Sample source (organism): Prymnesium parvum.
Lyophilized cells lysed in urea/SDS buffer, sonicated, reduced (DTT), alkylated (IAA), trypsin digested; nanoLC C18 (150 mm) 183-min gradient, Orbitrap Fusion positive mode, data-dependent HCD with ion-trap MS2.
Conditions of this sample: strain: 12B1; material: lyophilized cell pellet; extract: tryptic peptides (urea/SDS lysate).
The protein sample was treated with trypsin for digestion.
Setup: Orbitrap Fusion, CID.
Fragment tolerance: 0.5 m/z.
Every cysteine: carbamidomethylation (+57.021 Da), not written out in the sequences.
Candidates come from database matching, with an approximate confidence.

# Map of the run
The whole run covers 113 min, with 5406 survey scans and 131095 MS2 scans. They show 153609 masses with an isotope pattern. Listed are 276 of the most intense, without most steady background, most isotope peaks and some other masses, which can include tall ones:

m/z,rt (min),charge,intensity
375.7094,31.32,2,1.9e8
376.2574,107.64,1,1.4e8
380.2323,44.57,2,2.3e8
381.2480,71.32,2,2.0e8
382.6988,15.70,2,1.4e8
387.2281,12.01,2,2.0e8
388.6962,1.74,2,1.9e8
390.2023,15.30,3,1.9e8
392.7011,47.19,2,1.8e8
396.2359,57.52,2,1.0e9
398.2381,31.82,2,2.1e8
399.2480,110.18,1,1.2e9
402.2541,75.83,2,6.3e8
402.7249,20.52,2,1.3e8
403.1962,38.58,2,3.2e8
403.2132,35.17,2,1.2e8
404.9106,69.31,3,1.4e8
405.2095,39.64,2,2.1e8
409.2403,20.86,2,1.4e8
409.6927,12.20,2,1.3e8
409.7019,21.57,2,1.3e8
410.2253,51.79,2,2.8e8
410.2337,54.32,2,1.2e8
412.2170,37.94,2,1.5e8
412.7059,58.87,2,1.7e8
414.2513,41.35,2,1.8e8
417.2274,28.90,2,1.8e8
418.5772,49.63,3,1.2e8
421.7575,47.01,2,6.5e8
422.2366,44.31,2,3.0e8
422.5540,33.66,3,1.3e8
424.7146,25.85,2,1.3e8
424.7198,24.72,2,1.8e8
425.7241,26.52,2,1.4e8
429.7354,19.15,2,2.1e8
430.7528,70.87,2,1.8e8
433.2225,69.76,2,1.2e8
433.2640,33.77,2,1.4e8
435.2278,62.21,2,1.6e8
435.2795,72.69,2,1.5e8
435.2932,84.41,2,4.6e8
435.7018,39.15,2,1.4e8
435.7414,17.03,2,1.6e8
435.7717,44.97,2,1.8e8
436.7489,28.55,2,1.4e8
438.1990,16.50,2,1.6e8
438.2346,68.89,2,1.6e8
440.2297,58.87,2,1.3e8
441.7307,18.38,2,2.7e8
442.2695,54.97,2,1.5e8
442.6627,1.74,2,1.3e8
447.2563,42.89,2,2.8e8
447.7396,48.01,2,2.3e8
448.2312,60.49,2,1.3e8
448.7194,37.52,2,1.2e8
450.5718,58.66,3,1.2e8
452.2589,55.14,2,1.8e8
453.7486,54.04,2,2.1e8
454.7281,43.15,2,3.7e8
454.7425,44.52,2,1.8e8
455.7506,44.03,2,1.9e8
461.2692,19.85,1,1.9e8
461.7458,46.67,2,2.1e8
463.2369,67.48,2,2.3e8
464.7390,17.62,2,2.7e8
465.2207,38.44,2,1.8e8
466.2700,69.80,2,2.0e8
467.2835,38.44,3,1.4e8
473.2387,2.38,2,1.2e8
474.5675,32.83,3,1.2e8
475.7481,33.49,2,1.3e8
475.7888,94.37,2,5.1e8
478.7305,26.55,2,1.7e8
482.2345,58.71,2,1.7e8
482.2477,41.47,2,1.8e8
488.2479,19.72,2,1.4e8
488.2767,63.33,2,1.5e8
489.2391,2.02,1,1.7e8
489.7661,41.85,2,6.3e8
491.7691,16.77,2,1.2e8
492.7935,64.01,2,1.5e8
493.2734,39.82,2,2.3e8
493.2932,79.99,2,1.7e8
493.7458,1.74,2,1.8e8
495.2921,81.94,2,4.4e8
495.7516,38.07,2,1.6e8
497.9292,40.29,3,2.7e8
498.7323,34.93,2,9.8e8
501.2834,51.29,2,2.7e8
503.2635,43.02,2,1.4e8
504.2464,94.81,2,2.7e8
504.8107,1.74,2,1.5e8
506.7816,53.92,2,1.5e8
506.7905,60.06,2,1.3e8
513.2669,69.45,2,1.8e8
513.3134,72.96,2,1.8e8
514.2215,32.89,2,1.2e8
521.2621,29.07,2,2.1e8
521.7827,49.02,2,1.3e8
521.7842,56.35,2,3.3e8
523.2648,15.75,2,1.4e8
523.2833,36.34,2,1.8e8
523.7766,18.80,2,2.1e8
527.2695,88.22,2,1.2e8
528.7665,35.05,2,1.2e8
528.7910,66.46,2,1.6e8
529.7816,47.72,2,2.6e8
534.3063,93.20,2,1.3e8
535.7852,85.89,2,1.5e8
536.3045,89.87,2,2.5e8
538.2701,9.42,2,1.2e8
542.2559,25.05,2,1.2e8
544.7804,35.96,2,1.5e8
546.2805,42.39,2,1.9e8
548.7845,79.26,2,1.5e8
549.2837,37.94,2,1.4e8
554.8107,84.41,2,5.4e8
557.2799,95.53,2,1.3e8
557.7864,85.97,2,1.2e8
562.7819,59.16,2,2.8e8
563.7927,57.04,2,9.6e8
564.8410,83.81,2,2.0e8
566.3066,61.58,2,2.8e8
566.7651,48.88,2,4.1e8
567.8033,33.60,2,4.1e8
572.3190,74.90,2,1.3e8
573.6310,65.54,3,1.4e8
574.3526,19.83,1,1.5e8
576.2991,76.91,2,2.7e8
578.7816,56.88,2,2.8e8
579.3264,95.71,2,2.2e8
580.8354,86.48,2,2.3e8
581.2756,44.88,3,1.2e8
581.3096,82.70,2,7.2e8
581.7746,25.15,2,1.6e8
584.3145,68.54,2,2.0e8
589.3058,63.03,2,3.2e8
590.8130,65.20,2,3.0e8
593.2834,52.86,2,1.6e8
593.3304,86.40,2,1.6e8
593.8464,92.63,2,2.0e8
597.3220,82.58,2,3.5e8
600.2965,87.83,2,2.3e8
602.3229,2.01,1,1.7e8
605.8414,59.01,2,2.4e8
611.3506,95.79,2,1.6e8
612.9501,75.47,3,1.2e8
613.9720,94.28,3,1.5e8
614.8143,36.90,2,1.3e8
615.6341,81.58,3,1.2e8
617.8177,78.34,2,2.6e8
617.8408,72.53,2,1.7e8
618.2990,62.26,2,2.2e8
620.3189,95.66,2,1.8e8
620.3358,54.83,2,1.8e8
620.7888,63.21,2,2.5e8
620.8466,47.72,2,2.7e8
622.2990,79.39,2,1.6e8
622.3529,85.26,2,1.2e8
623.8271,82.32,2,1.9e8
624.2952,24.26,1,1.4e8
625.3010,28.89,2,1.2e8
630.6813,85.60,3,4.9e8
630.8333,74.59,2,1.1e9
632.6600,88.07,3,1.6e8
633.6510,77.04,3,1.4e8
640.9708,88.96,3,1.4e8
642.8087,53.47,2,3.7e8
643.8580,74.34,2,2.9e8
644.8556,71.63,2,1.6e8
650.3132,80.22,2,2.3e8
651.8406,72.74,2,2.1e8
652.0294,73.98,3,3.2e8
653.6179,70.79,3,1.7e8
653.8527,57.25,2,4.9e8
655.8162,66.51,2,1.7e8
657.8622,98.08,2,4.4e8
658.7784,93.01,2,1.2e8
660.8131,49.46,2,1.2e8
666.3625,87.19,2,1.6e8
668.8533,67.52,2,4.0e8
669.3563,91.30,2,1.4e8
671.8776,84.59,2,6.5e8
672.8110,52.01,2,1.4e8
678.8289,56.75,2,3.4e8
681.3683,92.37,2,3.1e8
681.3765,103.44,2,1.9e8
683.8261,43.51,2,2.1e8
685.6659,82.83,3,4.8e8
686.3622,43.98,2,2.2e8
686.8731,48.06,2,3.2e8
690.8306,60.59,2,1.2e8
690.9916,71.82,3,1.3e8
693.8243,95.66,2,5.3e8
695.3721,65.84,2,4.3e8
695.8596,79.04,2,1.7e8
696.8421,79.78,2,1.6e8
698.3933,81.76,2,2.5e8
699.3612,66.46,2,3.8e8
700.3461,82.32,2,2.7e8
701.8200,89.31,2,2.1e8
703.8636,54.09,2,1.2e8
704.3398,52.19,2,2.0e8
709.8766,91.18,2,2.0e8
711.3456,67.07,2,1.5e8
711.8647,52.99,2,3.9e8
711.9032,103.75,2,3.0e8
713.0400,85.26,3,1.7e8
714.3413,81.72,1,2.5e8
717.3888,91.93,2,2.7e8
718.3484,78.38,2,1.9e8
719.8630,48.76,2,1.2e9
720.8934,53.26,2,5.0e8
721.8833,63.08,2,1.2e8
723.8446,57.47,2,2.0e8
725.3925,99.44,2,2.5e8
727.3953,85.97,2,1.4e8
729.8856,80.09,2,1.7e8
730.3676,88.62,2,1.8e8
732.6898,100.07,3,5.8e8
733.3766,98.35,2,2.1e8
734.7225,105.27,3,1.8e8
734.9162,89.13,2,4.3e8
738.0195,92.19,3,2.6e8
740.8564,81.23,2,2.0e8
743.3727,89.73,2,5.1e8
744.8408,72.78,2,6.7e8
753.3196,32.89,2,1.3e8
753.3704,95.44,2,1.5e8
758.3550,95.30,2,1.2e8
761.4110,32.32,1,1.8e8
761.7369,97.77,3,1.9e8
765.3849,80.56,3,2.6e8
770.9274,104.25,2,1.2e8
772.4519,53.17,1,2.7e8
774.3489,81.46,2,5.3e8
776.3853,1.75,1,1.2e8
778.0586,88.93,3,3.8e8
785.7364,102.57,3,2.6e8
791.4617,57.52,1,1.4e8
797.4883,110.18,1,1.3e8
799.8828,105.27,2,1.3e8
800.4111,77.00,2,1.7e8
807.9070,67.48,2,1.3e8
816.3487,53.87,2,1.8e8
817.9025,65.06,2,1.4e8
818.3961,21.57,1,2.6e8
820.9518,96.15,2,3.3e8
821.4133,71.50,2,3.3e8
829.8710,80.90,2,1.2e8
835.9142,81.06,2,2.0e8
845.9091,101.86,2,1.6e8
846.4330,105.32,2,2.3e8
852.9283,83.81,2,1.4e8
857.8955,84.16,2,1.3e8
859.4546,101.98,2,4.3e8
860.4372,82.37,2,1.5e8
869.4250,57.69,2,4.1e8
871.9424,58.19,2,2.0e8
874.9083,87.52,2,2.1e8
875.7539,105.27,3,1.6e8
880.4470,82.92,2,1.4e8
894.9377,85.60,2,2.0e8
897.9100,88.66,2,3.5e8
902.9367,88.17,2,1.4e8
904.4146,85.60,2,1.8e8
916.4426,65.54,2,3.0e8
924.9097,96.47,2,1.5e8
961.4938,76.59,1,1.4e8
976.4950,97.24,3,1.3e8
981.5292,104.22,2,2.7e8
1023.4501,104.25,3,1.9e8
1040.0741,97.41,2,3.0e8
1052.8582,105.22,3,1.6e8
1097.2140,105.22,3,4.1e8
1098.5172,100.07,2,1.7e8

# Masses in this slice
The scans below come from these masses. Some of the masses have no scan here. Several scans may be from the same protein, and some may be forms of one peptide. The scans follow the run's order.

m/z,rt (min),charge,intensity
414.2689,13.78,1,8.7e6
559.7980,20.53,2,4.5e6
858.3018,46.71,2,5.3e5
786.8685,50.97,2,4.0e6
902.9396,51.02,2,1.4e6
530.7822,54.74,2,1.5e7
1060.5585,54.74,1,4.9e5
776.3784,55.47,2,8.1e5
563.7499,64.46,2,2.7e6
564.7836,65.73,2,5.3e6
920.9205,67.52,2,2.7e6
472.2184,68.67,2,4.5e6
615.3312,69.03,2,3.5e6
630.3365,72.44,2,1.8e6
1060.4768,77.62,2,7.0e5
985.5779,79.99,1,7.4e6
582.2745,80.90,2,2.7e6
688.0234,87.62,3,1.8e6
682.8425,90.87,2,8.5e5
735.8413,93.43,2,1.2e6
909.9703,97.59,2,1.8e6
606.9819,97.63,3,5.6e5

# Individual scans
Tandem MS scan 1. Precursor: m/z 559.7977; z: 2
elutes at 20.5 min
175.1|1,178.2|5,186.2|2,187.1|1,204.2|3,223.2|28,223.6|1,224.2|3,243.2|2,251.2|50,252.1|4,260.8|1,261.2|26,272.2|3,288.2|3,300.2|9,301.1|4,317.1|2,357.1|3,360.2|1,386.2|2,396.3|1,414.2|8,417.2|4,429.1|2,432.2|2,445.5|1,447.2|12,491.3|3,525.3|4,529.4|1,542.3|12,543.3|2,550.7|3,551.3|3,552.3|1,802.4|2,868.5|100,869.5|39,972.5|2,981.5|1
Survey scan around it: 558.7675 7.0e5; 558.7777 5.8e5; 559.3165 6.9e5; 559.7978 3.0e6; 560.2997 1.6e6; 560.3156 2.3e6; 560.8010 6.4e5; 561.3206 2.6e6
Fragment ions: 317.1 is y3 +AVK, 432.2 is y4 +D, 386.2 is y7(2+) +NQP, 868.5 is y8 +P, 491.3 is y9(2+) +I, 251.2 is b2 +HI, 802.4 is b7, 972.5 is b9 +AV, 300.2 is y3-NH3, 414.2 is y4-H2O, 223.2 is a2, 550.7 is p-H2O(2+), 869.5 is y8 iso1
Peptide candidates: {"HIPNQPDAVK": "firm"}

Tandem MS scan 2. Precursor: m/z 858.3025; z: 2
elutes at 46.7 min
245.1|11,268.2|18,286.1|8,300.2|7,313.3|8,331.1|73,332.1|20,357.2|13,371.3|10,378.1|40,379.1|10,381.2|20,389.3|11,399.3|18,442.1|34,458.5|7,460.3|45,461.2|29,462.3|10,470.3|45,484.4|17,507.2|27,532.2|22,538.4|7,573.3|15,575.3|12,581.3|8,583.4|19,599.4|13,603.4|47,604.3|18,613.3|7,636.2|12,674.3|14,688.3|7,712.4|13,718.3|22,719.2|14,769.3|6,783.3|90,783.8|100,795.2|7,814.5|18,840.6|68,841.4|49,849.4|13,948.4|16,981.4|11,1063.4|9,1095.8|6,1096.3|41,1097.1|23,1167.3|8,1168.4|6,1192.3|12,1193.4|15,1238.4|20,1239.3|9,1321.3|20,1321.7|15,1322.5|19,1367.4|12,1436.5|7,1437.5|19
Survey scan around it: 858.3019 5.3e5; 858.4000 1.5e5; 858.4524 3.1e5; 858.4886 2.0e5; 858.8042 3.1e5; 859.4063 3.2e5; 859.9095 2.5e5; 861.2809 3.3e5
Fragment ions: none
Peptide candidates: none found

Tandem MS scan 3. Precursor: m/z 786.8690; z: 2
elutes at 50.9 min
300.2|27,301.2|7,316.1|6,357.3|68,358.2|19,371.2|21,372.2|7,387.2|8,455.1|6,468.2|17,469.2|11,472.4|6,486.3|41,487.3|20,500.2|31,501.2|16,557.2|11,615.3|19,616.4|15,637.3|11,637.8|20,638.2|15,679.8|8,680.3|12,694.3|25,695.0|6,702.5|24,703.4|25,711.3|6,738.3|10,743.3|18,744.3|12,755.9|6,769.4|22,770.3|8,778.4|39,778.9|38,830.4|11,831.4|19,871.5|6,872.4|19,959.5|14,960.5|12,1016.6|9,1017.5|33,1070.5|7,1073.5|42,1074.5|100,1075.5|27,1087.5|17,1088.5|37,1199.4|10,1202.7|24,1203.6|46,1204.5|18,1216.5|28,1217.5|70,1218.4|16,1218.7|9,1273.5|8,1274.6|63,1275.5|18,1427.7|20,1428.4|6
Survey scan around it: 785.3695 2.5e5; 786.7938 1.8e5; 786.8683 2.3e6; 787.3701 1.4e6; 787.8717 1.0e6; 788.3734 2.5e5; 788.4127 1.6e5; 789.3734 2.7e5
Fragment ions: 357.3 is y3 +PLK, 486.3 is y4 +E, 615.3 is y5 +E, 702.5 is y6 +S, 830.4 is y7 +Q, 959.5 is y8 +E, 1016.6 is y9 +G, 1073.5 is y10 +G, 1202.7 is y11 +E, 1273.5 is y12 +A, 637.3 is y12(2+), 300.2 is b3 +DAI, 371.2 is b4 +A, 500.2 is b5 +E, 557.2 is b6 +G, 743.3 is b8 +GE, 871.5 is b9 +Q, 1087.5 is b11 +SE, 1216.5 is b12 +E, 1070.5 is b11-NH3, 1199.4 is b12-NH3, 472.4 is a5, 358.2 is y3 iso1, 372.2 is b4 iso1
Peptide candidates: {"DAIAEGGEQSEEPLK": "firm"}

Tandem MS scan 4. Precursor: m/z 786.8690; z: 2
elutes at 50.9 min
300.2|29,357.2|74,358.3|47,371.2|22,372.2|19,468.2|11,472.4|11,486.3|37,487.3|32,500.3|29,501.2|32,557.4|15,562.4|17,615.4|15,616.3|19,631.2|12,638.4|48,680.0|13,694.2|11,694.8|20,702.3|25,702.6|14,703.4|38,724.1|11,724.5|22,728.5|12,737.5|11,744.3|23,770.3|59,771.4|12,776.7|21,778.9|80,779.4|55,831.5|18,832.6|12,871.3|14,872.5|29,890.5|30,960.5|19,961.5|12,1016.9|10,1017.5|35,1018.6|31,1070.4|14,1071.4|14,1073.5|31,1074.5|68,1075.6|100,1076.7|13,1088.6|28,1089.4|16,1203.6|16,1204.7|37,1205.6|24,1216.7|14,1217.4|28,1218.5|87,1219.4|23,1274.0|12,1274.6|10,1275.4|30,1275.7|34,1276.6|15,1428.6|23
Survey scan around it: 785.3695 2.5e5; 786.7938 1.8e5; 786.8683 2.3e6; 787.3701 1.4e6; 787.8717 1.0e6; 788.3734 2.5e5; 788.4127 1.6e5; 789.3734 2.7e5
Same precursor as scan 3 and at about the same time. Recurring here: scan 3's b5, b6, b9, y3, y4, y5, y6 and y10.
Fragment ions: 357.2 is y3 +PLK, 486.3 is y4 +E, 615.4 is y5 +E, 702.3 is y6 +S, 1073.5 is y10, 300.2 is b3 +DAI, 371.2 is b4 +A, 500.3 is b5 +E, 557.4 is b6 +G, 871.3 is b9 +GEQ, 1070.4 is b11-NH3
Peptide candidates: {"DAIAEGGEQSEEPLK": "firm"}

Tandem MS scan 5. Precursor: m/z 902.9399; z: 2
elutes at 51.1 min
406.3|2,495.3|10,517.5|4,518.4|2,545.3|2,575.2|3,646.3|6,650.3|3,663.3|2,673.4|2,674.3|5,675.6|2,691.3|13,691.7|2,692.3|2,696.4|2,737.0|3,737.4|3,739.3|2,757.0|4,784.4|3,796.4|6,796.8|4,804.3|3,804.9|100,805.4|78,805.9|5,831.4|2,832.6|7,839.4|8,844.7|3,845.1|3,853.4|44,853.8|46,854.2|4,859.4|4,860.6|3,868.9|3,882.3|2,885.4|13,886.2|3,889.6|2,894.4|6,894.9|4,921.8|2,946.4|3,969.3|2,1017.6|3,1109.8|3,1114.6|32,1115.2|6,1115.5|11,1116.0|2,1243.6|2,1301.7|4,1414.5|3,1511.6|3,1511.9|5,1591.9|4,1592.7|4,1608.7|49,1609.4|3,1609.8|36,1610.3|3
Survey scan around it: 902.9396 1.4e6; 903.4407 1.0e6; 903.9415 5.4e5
Fragment ions: 517.5 is y5, 646.3 is y6 +E, 832.6 is y8 +GE, 946.4 is y9 +N, 1017.6 is y10 +A, 1114.6 is y11 +P, 1243.6 is y12 +E, 1511.9 is y15 +PNG, 1608.7 is y16 +P, 804.9 is y16(2+), 853.8 is y17(2+) +P, 691.3 is b7, 859.4 is b9 +PA, 545.3 is b6-NH3, 673.4 is b7-H2O, 674.3 is b7-NH3, 663.3 is a7
Peptide candidates: {"VPPPNGEPANGEEAALSR": "firm"}

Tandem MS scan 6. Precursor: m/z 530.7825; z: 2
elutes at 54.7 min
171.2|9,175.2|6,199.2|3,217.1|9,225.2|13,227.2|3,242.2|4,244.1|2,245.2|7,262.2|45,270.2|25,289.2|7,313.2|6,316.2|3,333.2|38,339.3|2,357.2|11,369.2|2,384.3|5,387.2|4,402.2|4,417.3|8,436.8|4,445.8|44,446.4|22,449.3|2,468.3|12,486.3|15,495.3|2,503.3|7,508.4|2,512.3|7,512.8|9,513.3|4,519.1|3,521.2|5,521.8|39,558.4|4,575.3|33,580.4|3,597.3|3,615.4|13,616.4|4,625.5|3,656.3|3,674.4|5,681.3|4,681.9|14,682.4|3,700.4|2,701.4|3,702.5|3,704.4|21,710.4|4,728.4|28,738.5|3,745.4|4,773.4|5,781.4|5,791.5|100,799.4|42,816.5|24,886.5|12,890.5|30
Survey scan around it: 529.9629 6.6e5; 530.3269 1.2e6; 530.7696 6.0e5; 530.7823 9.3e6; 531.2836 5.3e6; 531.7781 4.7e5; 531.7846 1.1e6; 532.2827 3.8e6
Fragment ions: 175.2 is y1 +R, 262.2 is y2 +S, 333.2 is y3 +A, 446.4 is y4 +I, 575.3 is y5 +E, 704.4 is y6 +E, 791.5 is y7 +S, 890.5 is y8 +V, 445.8 is y8(2+), 171.2 is b2 +GL, 270.2 is b3 +V, 357.2 is b4 +S, 486.3 is b5 +E, 615.4 is b6 +E, 728.4 is b7 +I, 799.4 is b8 +A, 886.5 is b9 +S, 245.2 is y2-NH3, 316.2 is y3-NH3, 558.4 is y5-NH3, 773.4 is y7-H2O, 339.3 is b4-H2O, 468.3 is b5-H2O, 597.3 is b6-H2O, 710.4 is b7-H2O, 781.4 is b8-H2O, 242.2 is a3, 521.8 is p-H2O(2+), 616.4 is b6 iso1
Peptide candidates: {"GLVSEEIASR": "firm"}

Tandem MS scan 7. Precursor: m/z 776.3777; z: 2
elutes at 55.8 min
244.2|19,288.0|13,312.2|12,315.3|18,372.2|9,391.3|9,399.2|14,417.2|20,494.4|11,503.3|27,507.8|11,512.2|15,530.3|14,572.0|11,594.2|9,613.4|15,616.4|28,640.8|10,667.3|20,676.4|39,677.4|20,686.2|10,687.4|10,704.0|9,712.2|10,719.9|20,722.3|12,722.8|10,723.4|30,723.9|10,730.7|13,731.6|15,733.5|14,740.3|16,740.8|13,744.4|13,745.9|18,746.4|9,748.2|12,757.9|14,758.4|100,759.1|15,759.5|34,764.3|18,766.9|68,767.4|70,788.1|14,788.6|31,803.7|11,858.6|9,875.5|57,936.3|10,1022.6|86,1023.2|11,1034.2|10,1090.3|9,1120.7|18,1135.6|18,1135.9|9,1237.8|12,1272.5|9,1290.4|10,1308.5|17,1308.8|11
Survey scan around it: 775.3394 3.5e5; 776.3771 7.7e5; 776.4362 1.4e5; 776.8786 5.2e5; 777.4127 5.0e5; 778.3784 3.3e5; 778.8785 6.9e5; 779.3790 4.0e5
Fragment ions: 244.2 is y2 +PK, 315.3 is y3 +A, 503.3 is y5 +ST, 616.4 is y6 +L, 788.6 is y8 +GD, 875.5 is y9 +S, 1022.6 is y10 +M[+15.9949], 1135.6 is y11 +I, 676.4 is y13(2+) +SE, 719.9 is y14(2+) +S, 417.2 is b4, 530.3 is b5 +I, 677.4 is b6 +M[+15.9949], 764.3 is b7 +S, 936.3 is b9 +GD, 746.4 is b7-H2O, 399.2 is b4-H2O or y4-NH3, 767.4 is p-H2O(2+)
Peptide candidates: {"LSSEIM[+15.9949]SGDLSTAPK": "firm"}

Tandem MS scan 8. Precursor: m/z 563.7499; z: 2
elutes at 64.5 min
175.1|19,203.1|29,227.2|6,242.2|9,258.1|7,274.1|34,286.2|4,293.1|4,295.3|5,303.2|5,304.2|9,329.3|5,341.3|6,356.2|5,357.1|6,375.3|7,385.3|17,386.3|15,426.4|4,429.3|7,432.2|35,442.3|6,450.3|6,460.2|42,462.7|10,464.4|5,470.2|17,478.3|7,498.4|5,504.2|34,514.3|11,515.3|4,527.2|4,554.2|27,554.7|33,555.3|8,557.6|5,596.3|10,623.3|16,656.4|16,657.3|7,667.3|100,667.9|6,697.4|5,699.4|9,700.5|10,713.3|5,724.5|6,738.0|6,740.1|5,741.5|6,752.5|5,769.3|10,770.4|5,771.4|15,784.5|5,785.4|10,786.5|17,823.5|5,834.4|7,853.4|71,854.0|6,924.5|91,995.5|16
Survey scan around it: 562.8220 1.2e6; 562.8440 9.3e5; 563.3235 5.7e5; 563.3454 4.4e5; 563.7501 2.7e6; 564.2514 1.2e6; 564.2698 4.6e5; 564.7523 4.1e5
Fragment ions: 304.2 is y2 +ER, 375.3 is y3 +A, 504.2 is y4 +E, 667.3 is y5 +Y, 853.4 is y6 +W, 924.5 is y7 +A, 462.7 is y7(2+), 995.5 is y8 +A, 498.4 is y8(2+), 203.1 is b2 +MA, 274.1 is b3 +A, 460.2 is b4 +W, 623.3 is b5 +Y, 752.5 is b6 +E, 823.5 is b7 +A, 286.2 is y2-H2O, 357.1 is y3-H2O, 442.3 is b4-H2O, 175.1 is y1 or a2, 554.7 is p-H2O(2+)
Peptide candidates: {"MAAWYEAER": "firm"}

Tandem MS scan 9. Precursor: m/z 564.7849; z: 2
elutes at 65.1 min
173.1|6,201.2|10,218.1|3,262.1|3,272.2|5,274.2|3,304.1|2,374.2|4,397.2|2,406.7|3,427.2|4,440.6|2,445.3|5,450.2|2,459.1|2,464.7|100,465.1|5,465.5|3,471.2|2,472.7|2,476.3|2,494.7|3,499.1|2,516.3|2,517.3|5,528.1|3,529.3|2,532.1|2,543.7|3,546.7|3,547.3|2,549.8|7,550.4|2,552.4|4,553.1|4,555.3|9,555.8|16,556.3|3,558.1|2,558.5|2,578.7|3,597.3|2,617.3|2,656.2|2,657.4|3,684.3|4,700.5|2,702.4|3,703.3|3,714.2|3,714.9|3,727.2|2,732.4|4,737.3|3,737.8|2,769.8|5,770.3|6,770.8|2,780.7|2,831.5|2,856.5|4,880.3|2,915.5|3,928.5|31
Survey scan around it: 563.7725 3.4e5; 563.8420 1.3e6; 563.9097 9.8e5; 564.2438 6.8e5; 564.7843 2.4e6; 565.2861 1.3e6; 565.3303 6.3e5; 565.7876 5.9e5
Fragment ions: 374.2 is y3 +LNK, 445.3 is y4 +A, 516.3 is y5 +A, 702.4 is y6 +W, 831.5 is y7 +E, 928.5 is y8 +P, 464.7 is y8(2+), 201.2 is b2 +AE, 427.2 is b4 +PE, 684.3 is b6 +WA, 737.3 is b7-H2O, 173.1 is a2, 555.8 is p-H2O(2+)
Peptide candidates: {"AEPEWAALNK": "firm"}

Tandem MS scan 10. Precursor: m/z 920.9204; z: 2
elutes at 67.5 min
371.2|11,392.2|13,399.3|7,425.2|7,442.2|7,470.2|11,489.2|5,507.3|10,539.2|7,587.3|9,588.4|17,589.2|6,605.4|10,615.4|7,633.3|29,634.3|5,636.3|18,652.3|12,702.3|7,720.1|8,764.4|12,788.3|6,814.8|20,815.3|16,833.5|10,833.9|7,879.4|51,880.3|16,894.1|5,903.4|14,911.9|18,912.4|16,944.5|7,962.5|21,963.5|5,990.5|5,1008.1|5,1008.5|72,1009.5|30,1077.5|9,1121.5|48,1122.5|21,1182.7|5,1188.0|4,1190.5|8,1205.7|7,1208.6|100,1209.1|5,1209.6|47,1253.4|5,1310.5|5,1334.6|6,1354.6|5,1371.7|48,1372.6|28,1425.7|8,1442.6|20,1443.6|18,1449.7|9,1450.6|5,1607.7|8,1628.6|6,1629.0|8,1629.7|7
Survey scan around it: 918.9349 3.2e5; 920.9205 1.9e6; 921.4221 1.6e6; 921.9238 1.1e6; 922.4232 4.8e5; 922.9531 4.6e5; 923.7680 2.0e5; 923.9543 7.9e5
Fragment ions: 392.2 is y4, 507.3 is y5 +D, 636.3 is y6 +E, 764.4 is y7 +Q, 879.4 is y8 +D, 1008.5 is y9 +E, 1121.5 is y10 +L, 1208.6 is y11 +S, 1371.7 is y12 +Y, 1442.6 is y13 +A, 1628.6 is y15 +GE, 814.8 is y15(2+), 399.3 is b4, 470.2 is b5 +A, 633.3 is b6 +Y, 833.5 is b8 +SL, 962.5 is b9 +E, 1077.5 is b10 +D, 1205.7 is b11 +Q, 1334.6 is b12 +E, 1449.7 is b13 +D, 1607.7 is b15 +SA, 489.2 is y5-H2O, 990.5 is y9-H2O, 1190.5 is y11-H2O, 1354.6 is y12-NH3, 1425.7 is y13-NH3, 615.4 is b6-H2O, 702.3 is b7-H2O, 944.5 is b9-H2O, 371.2 is a4, 442.2 is a5, 605.4 is a6, 911.9 is p-H2O(2+), 634.3 is b6 iso1, 880.3 is y8 iso1, 963.5 is b9 iso1, 1009.5 is y9 iso1, 1122.5 is y10 iso1, 1372.6 is y12 iso1, 1443.6 is y13 iso1, 1450.6 is b13 iso1
Peptide candidates: {"VLGEAYSLEDQEDSASK": "firm"}

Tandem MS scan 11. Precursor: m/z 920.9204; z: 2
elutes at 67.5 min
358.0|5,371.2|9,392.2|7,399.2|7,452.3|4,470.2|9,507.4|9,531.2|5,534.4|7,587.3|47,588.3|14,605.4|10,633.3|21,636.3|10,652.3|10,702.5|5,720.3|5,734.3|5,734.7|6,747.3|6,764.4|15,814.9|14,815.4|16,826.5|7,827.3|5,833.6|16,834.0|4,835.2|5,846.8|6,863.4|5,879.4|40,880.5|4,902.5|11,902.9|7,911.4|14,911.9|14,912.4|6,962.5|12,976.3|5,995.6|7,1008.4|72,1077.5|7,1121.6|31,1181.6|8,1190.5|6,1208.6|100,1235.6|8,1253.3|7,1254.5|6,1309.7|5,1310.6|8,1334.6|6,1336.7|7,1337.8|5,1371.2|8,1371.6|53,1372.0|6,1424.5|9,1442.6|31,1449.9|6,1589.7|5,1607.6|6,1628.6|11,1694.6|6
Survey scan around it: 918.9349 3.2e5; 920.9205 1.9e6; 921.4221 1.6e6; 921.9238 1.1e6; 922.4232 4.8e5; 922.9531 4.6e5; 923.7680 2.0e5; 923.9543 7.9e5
The same precursor as scan 10 and at about the same time. Recurring here: that scan's y8, y9, y10, y11, y12, y13, y15 and y15(2+).
Fragment ions: 392.2 is y4, 507.4 is y5 +D, 636.3 is y6 +E, 764.4 is y7 +Q, 879.4 is y8 +D, 1008.4 is y9 +E, 1121.6 is y10 +L, 1208.6 is y11 +S, 1371.6 is y12 +Y, 1442.6 is y13 +A, 1628.6 is y15 +GE, 814.9 is y15(2+), 399.2 is b4, 470.2 is b5 +A, 633.3 is b6 +Y, 720.3 is b7 +S, 833.6 is b8 +L, 962.5 is b9 +E, 1077.5 is b10 +D, 1334.6 is b12 +QE, 1607.6 is b15 +DSA, 1694.6 is b16 +S, 747.3 is y7-NH3, 1190.5 is y11-H2O, 1424.5 is y13-H2O, 452.3 is b5-H2O, 815.4 is b8-H2O, 1589.7 is b15-H2O, 371.2 is a4, 911.9 is p-H2O(2+), 880.5 is y8 iso1
Peptide candidates: {"VLGEAYSLEDQEDSASK": "firm"}

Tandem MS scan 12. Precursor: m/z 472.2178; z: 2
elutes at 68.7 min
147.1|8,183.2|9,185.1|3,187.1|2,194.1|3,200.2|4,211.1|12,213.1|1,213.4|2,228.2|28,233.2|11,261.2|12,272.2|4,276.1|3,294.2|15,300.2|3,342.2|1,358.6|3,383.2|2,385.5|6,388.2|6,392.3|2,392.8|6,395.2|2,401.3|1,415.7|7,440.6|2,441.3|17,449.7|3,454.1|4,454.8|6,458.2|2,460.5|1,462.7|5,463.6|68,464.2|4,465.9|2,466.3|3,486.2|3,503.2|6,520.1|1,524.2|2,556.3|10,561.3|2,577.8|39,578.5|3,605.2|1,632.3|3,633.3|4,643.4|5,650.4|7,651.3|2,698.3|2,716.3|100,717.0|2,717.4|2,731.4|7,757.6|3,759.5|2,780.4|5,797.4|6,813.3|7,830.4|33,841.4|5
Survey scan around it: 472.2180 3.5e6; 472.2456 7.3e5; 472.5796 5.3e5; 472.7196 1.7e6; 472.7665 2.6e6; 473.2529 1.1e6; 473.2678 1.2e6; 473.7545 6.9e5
Fragment ions: 147.1 is y1 +K, 294.2 is y2 +F, 441.3 is y3 +F, 556.3 is y4 +D, 716.3 is y5 +C, 830.4 is y6 +N, 415.7 is y6(2+), 228.2 is b2 +LN, 388.2 is b3 +C, 503.2 is b4 +D, 650.4 is b5 +F, 797.4 is b6 +F, 698.3 is y5-H2O, 813.3 is y6-NH3, 211.1 is b2-NH3, 486.2 is b4-NH3, 632.3 is b5-H2O, 633.3 is b5-NH3, 780.4 is b6-NH3, 200.2 is a2, 463.6 is p-H2O(2+), 651.3 is b5 iso1
Peptide candidates: {"LNCDFFK": "firm"}

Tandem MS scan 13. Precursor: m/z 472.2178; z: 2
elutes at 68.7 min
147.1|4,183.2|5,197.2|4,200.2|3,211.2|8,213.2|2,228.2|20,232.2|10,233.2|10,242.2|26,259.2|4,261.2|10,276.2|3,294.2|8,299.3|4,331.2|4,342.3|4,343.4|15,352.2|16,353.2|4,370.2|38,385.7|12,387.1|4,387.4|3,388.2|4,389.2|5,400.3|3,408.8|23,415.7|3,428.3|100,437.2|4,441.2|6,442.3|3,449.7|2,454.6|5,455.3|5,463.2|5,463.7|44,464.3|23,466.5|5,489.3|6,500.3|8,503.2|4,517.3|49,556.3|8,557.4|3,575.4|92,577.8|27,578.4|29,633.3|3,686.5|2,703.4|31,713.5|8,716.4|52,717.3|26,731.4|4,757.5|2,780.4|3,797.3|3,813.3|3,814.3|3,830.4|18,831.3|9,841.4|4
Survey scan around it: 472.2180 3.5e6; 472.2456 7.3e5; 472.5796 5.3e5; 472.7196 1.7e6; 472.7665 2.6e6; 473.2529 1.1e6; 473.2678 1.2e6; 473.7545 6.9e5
Same precursor as scan 12 and at about the same time. The peaks in common include that scan's b6, y1, y2, y3, y4, y5, y6 and y6(2+).
Fragment ions: 147.1 is y1 +K, 294.2 is y2 +F, 441.2 is y3 +F, 556.3 is y4 +D, 716.4 is y5 +C, 830.4 is y6 +N, 415.7 is y6(2+), 228.2 is b2 +LN, 503.2 is b4 +CD, 797.3 is b6 +FF, 276.2 is y2-H2O, 813.3 is y6-NH3, 211.2 is b2-NH3, 370.2 is b3-H2O, 633.3 is b5-NH3, 780.4 is b6-NH3, 200.2 is a2, 557.4 is y4 iso1, 717.3 is y5 iso1, 831.3 is y6 iso1
Peptide candidates: {"LNCDFFK": "firm"}

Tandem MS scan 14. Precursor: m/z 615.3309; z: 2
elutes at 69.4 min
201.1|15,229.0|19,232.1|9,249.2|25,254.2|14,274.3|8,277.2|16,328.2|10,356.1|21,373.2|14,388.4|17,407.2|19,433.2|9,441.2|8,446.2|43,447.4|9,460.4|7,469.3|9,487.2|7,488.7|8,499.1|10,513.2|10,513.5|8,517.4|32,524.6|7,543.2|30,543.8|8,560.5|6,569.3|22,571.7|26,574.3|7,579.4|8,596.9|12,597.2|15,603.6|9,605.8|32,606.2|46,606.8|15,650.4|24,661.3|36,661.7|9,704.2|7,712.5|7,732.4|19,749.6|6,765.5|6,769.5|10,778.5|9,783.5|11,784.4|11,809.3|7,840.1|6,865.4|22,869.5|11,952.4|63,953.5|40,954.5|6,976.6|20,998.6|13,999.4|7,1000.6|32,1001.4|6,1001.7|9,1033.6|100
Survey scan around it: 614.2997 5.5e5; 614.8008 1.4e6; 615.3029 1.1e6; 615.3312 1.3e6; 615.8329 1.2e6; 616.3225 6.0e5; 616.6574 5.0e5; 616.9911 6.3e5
Fragment ions: 232.1 is y2 +GR, 388.4 is y4 +GV, 487.2 is y5 +V, 574.3 is y6 +S, 661.3 is y7 +S, 732.4 is y8 +A, 976.6 is y10 +PF, 1033.6 is y11 +G, 517.4 is y11(2+), 254.2 is b3 +PVG, 569.3 is b6 +PFA, 998.6 is b11, 469.3 is y5-H2O, 606.2 is p-H2O(2+)
Peptide candidates: {"PVGPFASSVGVGR": "firm"}

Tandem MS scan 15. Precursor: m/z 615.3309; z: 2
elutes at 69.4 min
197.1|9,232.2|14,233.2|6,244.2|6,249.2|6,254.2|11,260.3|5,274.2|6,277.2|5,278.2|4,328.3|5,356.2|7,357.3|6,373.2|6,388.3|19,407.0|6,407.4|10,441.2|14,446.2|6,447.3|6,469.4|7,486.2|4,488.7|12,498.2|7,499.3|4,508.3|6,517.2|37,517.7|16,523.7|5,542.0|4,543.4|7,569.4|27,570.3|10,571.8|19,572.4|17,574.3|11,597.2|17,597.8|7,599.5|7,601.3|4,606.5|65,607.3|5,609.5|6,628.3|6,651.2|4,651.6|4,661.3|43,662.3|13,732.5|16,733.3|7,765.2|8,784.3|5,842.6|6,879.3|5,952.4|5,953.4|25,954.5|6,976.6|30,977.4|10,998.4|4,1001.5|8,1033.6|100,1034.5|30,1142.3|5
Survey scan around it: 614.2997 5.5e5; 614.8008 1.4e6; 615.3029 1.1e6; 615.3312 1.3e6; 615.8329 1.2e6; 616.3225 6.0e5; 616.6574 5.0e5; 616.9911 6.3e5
The same precursor as scan 14 and at about the same time. Shared peaks include scan 14's y2, y4, y6, y7, y8, y10, y11 and y11(2+).
Fragment ions: 232.2 is y2 +GR, 388.3 is y4 +GV, 574.3 is y6 +SV, 661.3 is y7 +S, 732.5 is y8 +A, 976.6 is y10 +PF, 488.7 is y10(2+), 1033.6 is y11 +G, 517.2 is y11(2+), 197.1 is b2 +PV, 254.2 is b3 +G, 498.2 is b5 +PF, 569.4 is b6 +A, 842.6 is b9 +SSV, 998.4 is b11 +GV, 469.4 is y5-H2O, 628.3 is a7, 606.5 is p-H2O(2+), 570.3 is b6 iso1, 662.3 is y7 iso1, 977.4 is y10 iso1, 1034.5 is y11 iso1
Peptide candidates: {"PVGPFASSVGVGR": "firm"}

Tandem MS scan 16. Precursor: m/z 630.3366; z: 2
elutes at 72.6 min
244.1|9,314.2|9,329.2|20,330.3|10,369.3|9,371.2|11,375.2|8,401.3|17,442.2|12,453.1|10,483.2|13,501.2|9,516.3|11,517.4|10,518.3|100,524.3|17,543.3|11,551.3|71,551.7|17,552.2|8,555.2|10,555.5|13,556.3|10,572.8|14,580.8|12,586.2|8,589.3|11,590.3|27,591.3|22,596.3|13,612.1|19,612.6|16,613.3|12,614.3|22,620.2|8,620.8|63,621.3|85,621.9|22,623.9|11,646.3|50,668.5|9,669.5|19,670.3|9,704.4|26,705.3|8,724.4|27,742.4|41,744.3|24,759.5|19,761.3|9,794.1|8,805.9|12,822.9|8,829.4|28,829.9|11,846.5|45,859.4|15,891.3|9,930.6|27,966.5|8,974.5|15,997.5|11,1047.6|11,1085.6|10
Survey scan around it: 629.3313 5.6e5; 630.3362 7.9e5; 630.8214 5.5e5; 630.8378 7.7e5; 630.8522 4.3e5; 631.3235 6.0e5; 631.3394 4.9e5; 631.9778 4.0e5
Fragment ions: 518.3 is y4, 646.3 is y5 +Q, 759.5 is y6 +L, 846.5 is y7 +S, 974.5 is y9 +GA, 501.2 is b6, 614.3 is b7 +L, 742.4 is b8 +Q, 1085.6 is b11 +PFV, 829.4 is y7-NH3, 483.2 is b6-H2O, 596.3 is b7-H2O, 724.4 is b8-H2O, 586.2 is a7, 621.3 is p-H2O(2+)
Peptide candidates: {"VGEGASLQPFVR": "firm"}

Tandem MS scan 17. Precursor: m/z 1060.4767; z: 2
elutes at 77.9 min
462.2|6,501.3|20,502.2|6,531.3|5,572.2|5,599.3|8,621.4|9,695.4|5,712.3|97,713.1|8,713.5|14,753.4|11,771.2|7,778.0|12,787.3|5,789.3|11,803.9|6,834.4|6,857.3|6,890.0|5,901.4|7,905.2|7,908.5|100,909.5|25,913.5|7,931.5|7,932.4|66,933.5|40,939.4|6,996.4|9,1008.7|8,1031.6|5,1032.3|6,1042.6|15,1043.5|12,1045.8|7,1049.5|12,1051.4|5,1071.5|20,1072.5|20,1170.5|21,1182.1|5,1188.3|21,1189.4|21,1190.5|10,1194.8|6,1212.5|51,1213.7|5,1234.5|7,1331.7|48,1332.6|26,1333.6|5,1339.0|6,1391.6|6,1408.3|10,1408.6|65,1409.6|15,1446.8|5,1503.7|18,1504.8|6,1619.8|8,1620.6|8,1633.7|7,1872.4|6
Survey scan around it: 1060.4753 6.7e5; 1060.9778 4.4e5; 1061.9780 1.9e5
Fragment ions: 501.3 is y4, 712.3 is y6 +PN, 908.5 is y8 +PV, 1071.5 is y9 +Y, 1234.5 is y10 +Y, 1331.7 is y11 +P, 1446.8 is y12 +D, 1503.7 is y13 +G, 939.4 is y17(2+), 996.4 is y18(2+) +I, 789.3 is b8, 1049.5 is b10 +PY, 1212.5 is b11 +Y, 1408.6 is b13 +PV, 1619.8 is b15 +PN, 695.4 is y6-NH3, 599.3 is b6-H2O, 771.2 is b8-H2O, 1031.6 is b10-H2O, 1391.6 is b13-NH3, 1051.4 is p-H2O(2+), 502.2 is y4 iso1, 909.5 is y8 iso1, 1213.7 is b11 iso1, 1332.6 is y11 iso1, 1409.6 is b13 iso1, 1504.8 is y13 iso1, 1620.6 is b15 iso1
Peptide candidates: {"EISSAEGDPYYPVPNPDNR": "firm"}

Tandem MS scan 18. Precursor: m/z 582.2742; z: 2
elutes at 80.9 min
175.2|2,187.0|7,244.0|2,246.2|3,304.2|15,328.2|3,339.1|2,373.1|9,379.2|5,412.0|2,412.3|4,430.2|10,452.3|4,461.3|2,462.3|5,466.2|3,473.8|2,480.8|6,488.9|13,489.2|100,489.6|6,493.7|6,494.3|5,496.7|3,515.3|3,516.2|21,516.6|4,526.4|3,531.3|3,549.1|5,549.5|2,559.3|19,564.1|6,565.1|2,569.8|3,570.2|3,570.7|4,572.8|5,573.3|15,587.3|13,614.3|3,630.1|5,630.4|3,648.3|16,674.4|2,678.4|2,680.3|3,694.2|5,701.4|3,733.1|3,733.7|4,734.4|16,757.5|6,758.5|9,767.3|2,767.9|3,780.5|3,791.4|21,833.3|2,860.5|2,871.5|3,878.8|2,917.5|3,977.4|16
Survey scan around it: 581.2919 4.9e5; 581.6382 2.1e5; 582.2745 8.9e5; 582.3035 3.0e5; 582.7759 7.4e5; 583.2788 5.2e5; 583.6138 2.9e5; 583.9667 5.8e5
Fragment ions: 175.2 is y1 +R, 304.2 is y2 +E, 516.2 is y4 +PD, 587.3 is y5 +A, 734.4 is y6 +F, 791.4 is y7 +G, 977.4 is y8 +W, 489.2 is y8(2+), 187.0 is b2 +SV, 373.1 is b3 +W, 430.2 is b4 +G, 648.3 is b6 +FA, 860.5 is b8 +PD, 570.2 is y5-NH3, 412.3 is b4-H2O, 559.3 is b5-H2O, 573.3 is p-H2O(2+)
Peptide candidates: {"SVWGFAPDER": "firm"}

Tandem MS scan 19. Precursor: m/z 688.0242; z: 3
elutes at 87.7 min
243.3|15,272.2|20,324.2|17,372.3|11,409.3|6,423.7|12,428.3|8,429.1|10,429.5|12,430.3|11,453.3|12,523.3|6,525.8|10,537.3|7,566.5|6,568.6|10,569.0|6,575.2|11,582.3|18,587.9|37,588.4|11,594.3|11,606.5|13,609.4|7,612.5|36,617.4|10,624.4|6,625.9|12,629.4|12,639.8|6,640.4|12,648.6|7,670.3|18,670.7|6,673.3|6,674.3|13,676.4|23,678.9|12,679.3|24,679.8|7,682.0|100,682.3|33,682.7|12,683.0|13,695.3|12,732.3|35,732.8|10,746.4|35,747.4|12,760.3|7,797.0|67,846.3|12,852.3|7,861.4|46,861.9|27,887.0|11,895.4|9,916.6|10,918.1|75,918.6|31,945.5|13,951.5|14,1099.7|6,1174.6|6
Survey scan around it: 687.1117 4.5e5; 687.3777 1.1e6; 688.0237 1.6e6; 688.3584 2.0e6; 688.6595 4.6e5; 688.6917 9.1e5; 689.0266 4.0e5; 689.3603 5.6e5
Fragment ions: 272.2 is y2 +PR, 409.3 is y3 +H, 537.3 is y5 +GA, 594.3 is y6 +G, 695.3 is y7 +T, 951.5 is y10 +NAA, 525.8 is y11(2+) +V, 625.9 is y13(2+) +TV, 732.3 is y15(2+) +VN, 797.0 is y16(2+) +E, 861.4 is y17(2+) +E, 918.1 is y18(2+) +I, 612.5 is y18(3+), 566.5 is y12-H2O(2+), 324.2 is b3-NH3, 582.3 is b5-NH3, 895.4 is b8-H2O, 887.0 is b18-H2O(2+), 682.0 is p-H2O(3+)
Peptide candidates: {"QVIEEVNTVVNAATGGAHPR": "firm"}

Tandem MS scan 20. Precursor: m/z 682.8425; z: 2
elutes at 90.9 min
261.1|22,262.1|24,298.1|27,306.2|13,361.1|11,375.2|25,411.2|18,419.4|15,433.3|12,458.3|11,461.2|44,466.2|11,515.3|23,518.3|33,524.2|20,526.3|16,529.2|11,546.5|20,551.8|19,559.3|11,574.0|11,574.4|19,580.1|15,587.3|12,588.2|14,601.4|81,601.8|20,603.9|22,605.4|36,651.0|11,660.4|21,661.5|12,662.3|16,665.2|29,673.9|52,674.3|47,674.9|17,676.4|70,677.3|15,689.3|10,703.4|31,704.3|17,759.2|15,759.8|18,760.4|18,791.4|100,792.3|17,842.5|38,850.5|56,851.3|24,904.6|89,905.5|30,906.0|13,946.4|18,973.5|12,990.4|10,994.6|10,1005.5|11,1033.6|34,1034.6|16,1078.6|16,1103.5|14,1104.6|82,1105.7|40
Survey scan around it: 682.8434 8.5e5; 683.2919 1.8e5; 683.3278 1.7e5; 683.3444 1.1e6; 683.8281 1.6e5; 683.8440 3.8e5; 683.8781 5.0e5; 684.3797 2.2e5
Fragment ions: 306.2 is y2 +MR, 419.4 is y3 +L, 518.3 is y4 +V, 605.4 is y5 +S, 676.4 is y6 +A, 791.4 is y7 +D, 904.6 is y8 +L, 1033.6 is y9 +E, 1104.6 is y10 +A, 601.4 is y11(2+) +P, 261.1 is b2 +YP, 461.2 is b4 +AE, 574.4 is b5 +L, 689.3 is b6 +D, 760.4 is b7 +A, 946.4 is b9 +SV, 587.3 is y5-H2O, 433.3 is a4, 673.9 is p-H2O(2+), 677.3 is y6 iso1, 792.3 is y7 iso1, 905.5 is y8 iso1, 1034.6 is y9 iso1, 1105.7 is y10 iso1
Peptide candidates: {"YPAELDASVLMR": "firm"}

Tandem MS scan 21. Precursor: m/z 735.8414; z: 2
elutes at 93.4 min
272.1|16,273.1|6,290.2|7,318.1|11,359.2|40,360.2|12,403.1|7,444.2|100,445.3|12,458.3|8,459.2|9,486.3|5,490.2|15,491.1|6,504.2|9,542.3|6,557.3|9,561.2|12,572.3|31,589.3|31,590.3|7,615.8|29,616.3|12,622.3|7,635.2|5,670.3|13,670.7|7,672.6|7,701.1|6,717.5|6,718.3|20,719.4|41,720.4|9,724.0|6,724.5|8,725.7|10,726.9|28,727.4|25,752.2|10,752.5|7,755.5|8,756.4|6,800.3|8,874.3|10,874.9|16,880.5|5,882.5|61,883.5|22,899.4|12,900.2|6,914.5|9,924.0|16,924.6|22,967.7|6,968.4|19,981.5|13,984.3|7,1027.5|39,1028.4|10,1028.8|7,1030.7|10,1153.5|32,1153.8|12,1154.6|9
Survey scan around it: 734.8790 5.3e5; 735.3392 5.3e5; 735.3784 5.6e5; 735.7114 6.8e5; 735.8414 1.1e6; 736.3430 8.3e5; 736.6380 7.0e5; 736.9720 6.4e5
Fragment ions: 444.2 is y4, 572.3 is y5 +Q, 719.4 is y6 +F, 882.5 is y7 +Y, 981.5 is y8 +V, 1153.5 is y10 +GD, 670.3 is y11(2+) +W, 318.1 is b2 +MW, 490.2 is b4 +GD, 589.3 is b5 +V, 752.5 is b6 +Y, 899.4 is b7 +F, 1027.5 is b8 +Q, 290.2 is a2, 561.2 is a5, 726.9 is p-H2O(2+), 445.3 is y4 iso1, 491.1 is b4 iso1, 590.3 is b5 iso1, 720.4 is y6 iso1, 883.5 is y7 iso1, 900.2 is b7 iso1, 1028.4 is b8 iso1
Peptide candidates: {"MWGDVYFQPATR": "firm"}

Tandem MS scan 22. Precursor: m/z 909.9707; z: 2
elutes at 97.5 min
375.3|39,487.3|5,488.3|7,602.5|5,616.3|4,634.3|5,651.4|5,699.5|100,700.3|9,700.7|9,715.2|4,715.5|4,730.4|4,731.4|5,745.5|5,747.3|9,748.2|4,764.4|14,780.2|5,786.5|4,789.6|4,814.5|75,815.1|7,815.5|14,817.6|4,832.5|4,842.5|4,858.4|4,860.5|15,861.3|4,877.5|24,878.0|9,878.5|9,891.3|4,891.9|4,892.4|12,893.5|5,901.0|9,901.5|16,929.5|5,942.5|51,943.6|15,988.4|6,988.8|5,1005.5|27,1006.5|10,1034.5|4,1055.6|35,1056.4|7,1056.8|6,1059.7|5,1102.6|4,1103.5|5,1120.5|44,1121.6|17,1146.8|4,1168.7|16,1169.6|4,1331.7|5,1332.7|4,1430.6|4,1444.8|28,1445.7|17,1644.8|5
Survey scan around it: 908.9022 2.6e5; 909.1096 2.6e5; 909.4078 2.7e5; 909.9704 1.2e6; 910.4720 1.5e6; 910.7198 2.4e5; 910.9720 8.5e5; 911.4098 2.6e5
Fragment ions: 375.3 is y3 +SIR, 488.3 is y4 +I, 602.5 is y5 +N, 699.5 is y6 +P, 814.5 is y7 +D, 942.5 is y8 +Q, 1055.6 is y9 +L, 1168.7 is y10 +L, 715.5 is y12(2+) +NM[+15.9949], 651.4 is b5, 764.4 is b6 +L, 877.5 is b7 +L, 1005.5 is b8 +Q, 1120.5 is b9 +D, 1331.7 is b11 +PN, 1444.8 is b12 +I, 1644.8 is b14 +SI, 487.3 is b4-NH3, 634.3 is b5-NH3, 747.3 is b6-NH3, 860.5 is b7-NH3, 988.4 is b8-NH3, 1102.6 is b9-H2O, 1103.5 is b9-NH3, 901.0 is p-H2O(2+), 700.3 is y6 iso1, 748.2 is b6-NH3 iso1, 861.3 is b7-NH3 iso1, 943.6 is y8 iso1, 1006.5 is b8 iso1, 1121.6 is b9 iso1, 1169.6 is y10 iso1, 1332.7 is b11 iso1, 1445.7 is b12 iso1
Peptide candidates: {"IFENM[+15.9949]LLQDPNISIR": "firm"}

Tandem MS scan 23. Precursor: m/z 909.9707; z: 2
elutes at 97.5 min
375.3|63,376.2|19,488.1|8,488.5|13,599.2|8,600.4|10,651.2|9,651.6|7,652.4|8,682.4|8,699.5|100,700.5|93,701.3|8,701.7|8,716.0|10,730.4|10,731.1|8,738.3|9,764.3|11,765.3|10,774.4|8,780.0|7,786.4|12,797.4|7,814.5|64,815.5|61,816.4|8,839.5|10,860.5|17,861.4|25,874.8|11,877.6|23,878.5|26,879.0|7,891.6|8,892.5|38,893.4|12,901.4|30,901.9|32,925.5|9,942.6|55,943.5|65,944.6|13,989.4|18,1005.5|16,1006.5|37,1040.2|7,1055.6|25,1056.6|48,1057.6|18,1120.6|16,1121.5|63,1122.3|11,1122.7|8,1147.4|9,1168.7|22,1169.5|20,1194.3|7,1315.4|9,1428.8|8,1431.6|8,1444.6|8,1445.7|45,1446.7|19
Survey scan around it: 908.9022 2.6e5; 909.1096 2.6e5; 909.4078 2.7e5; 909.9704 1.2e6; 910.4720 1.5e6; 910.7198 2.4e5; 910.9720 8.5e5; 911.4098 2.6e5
The same precursor as scan 22 and at about the same time. Recurring here: scan 22's b9, b12, y3, y6, y7, y8, y9 and y10.
Fragment ions: 375.3 is y3 +SIR, 699.5 is y6 +PNI, 814.5 is y7 +D, 942.6 is y8 +Q, 1055.6 is y9 +L, 1168.7 is y10 +L, 780.0 is y13(2+) +ENM[+15.9949], 651.2 is b5, 764.3 is b6 +L, 877.6 is b7 +L, 1005.5 is b8 +Q, 1120.6 is b9 +D, 1444.6 is b12 +PNI, 682.4 is y6-NH3, 797.4 is y7-NH3, 925.5 is y8-NH3, 860.5 is b7-NH3, 901.9 is p-NH3(2+), 376.2 is y3 iso1, 1169.5 is y10 iso1
Peptide candidates: {"IFENM[+15.9949]LLQDPNISIR": "firm"}

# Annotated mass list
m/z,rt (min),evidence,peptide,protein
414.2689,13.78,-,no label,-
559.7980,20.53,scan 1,HIPNQPDAVK,UDP-galactopyranose mutase C-terminal domain-containing protein (A0AB34IYR0)
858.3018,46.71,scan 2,no label,-
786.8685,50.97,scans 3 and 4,DAIAEGGEQSEEPLK,UDP-galactopyranose mutase C-terminal domain-containing protein (A0AB34IYR0)
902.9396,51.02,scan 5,VPPPNGEPANGEEAALSR,UDP-galactopyranose mutase C-terminal domain-containing protein (A0AB34IYR0)
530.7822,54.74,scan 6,GLVSEEIASR,Stress-associated endoplasmic reticulum protein (A0AB34JHZ2)
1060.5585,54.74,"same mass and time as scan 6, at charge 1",GLVSEEIASR,Stress-associated endoplasmic reticulum protein (A0AB34JHZ2)
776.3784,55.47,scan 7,LSSEIM[+15.9949]SGDLSTAPK,UDP-galactopyranose mutase C-terminal domain-containing protein (A0AB34IYR0)
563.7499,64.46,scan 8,MAAWYEAER,UDP-galactopyranose mutase C-terminal domain-containing protein (A0AB34IYR0)
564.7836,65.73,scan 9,AEPEWAALNK,UDP-galactopyranose mutase C-terminal domain-containing protein (A0AB34IYR0)
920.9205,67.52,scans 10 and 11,VLGEAYSLEDQEDSASK,Tr-type G domain-containing protein (A0AB34JAH3)
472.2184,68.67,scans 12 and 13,LNCDFFK,UDP-galactopyranose mutase C-terminal domain-containing protein (A0AB34IYR0)
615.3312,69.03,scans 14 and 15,PVGPFASSVGVGR,UDP-galactopyranose mutase C-terminal domain-containing protein (A0AB34IYR0)
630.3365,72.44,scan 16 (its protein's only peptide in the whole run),VGEGASLQPFVR,Translation initiation factor eIF2B subunit epsilon (A0AB34IPG7) (rests on one peptide)
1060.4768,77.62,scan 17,EISSAEGDPYYPVPNPDNR,UDP-galactopyranose mutase C-terminal domain-containing protein (A0AB34IYR0)
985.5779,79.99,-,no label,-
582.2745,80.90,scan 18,SVWGFAPDER,Tr-type G domain-containing protein (A0AB34JAH3)
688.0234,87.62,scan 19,QVIEEVNTVVNAATGGAHPR,Tr-type G domain-containing protein (A0AB34JAH3)
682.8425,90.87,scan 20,YPAELDASVLMR,UDP-galactopyranose mutase C-terminal domain-containing protein (A0AB34IYR0)
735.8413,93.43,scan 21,MWGDVYFQPATR,Tr-type G domain-containing protein (A0AB34JAH3)
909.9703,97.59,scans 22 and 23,IFENM[+15.9949]LLQDPNISIR,UDP-galactopyranose mutase C-terminal domain-containing protein (A0AB34IYR0)
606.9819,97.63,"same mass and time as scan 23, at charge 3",IFENM[+15.9949]LLQDPNISIR,UDP-galactopyranose mutase C-terminal domain-containing protein (A0AB34IYR0)

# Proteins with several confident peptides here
- Scans 1, 3, 4, 5, 7, 8, 9, 12, 13, 14, 15, 17, 20, 22 and 23: 11 peptides of UDP-galactopyranose mutase C-terminal domain-containing protein (AB1Y20_004408, A0AB34IYR0). These scans cover residues 2-24, 32-61, 182-208, 229-240, 267-288, 362-371 and 383-401 of its 467 residues.
- Scans 10, 11, 18, 19 and 21: 4 peptides of Tr-type G domain-containing protein (AB1Y20_002218, A0AB34JAH3). These scans cover residues 307-326, 370-381, 537-553 and 759-768 of its 1001 residues.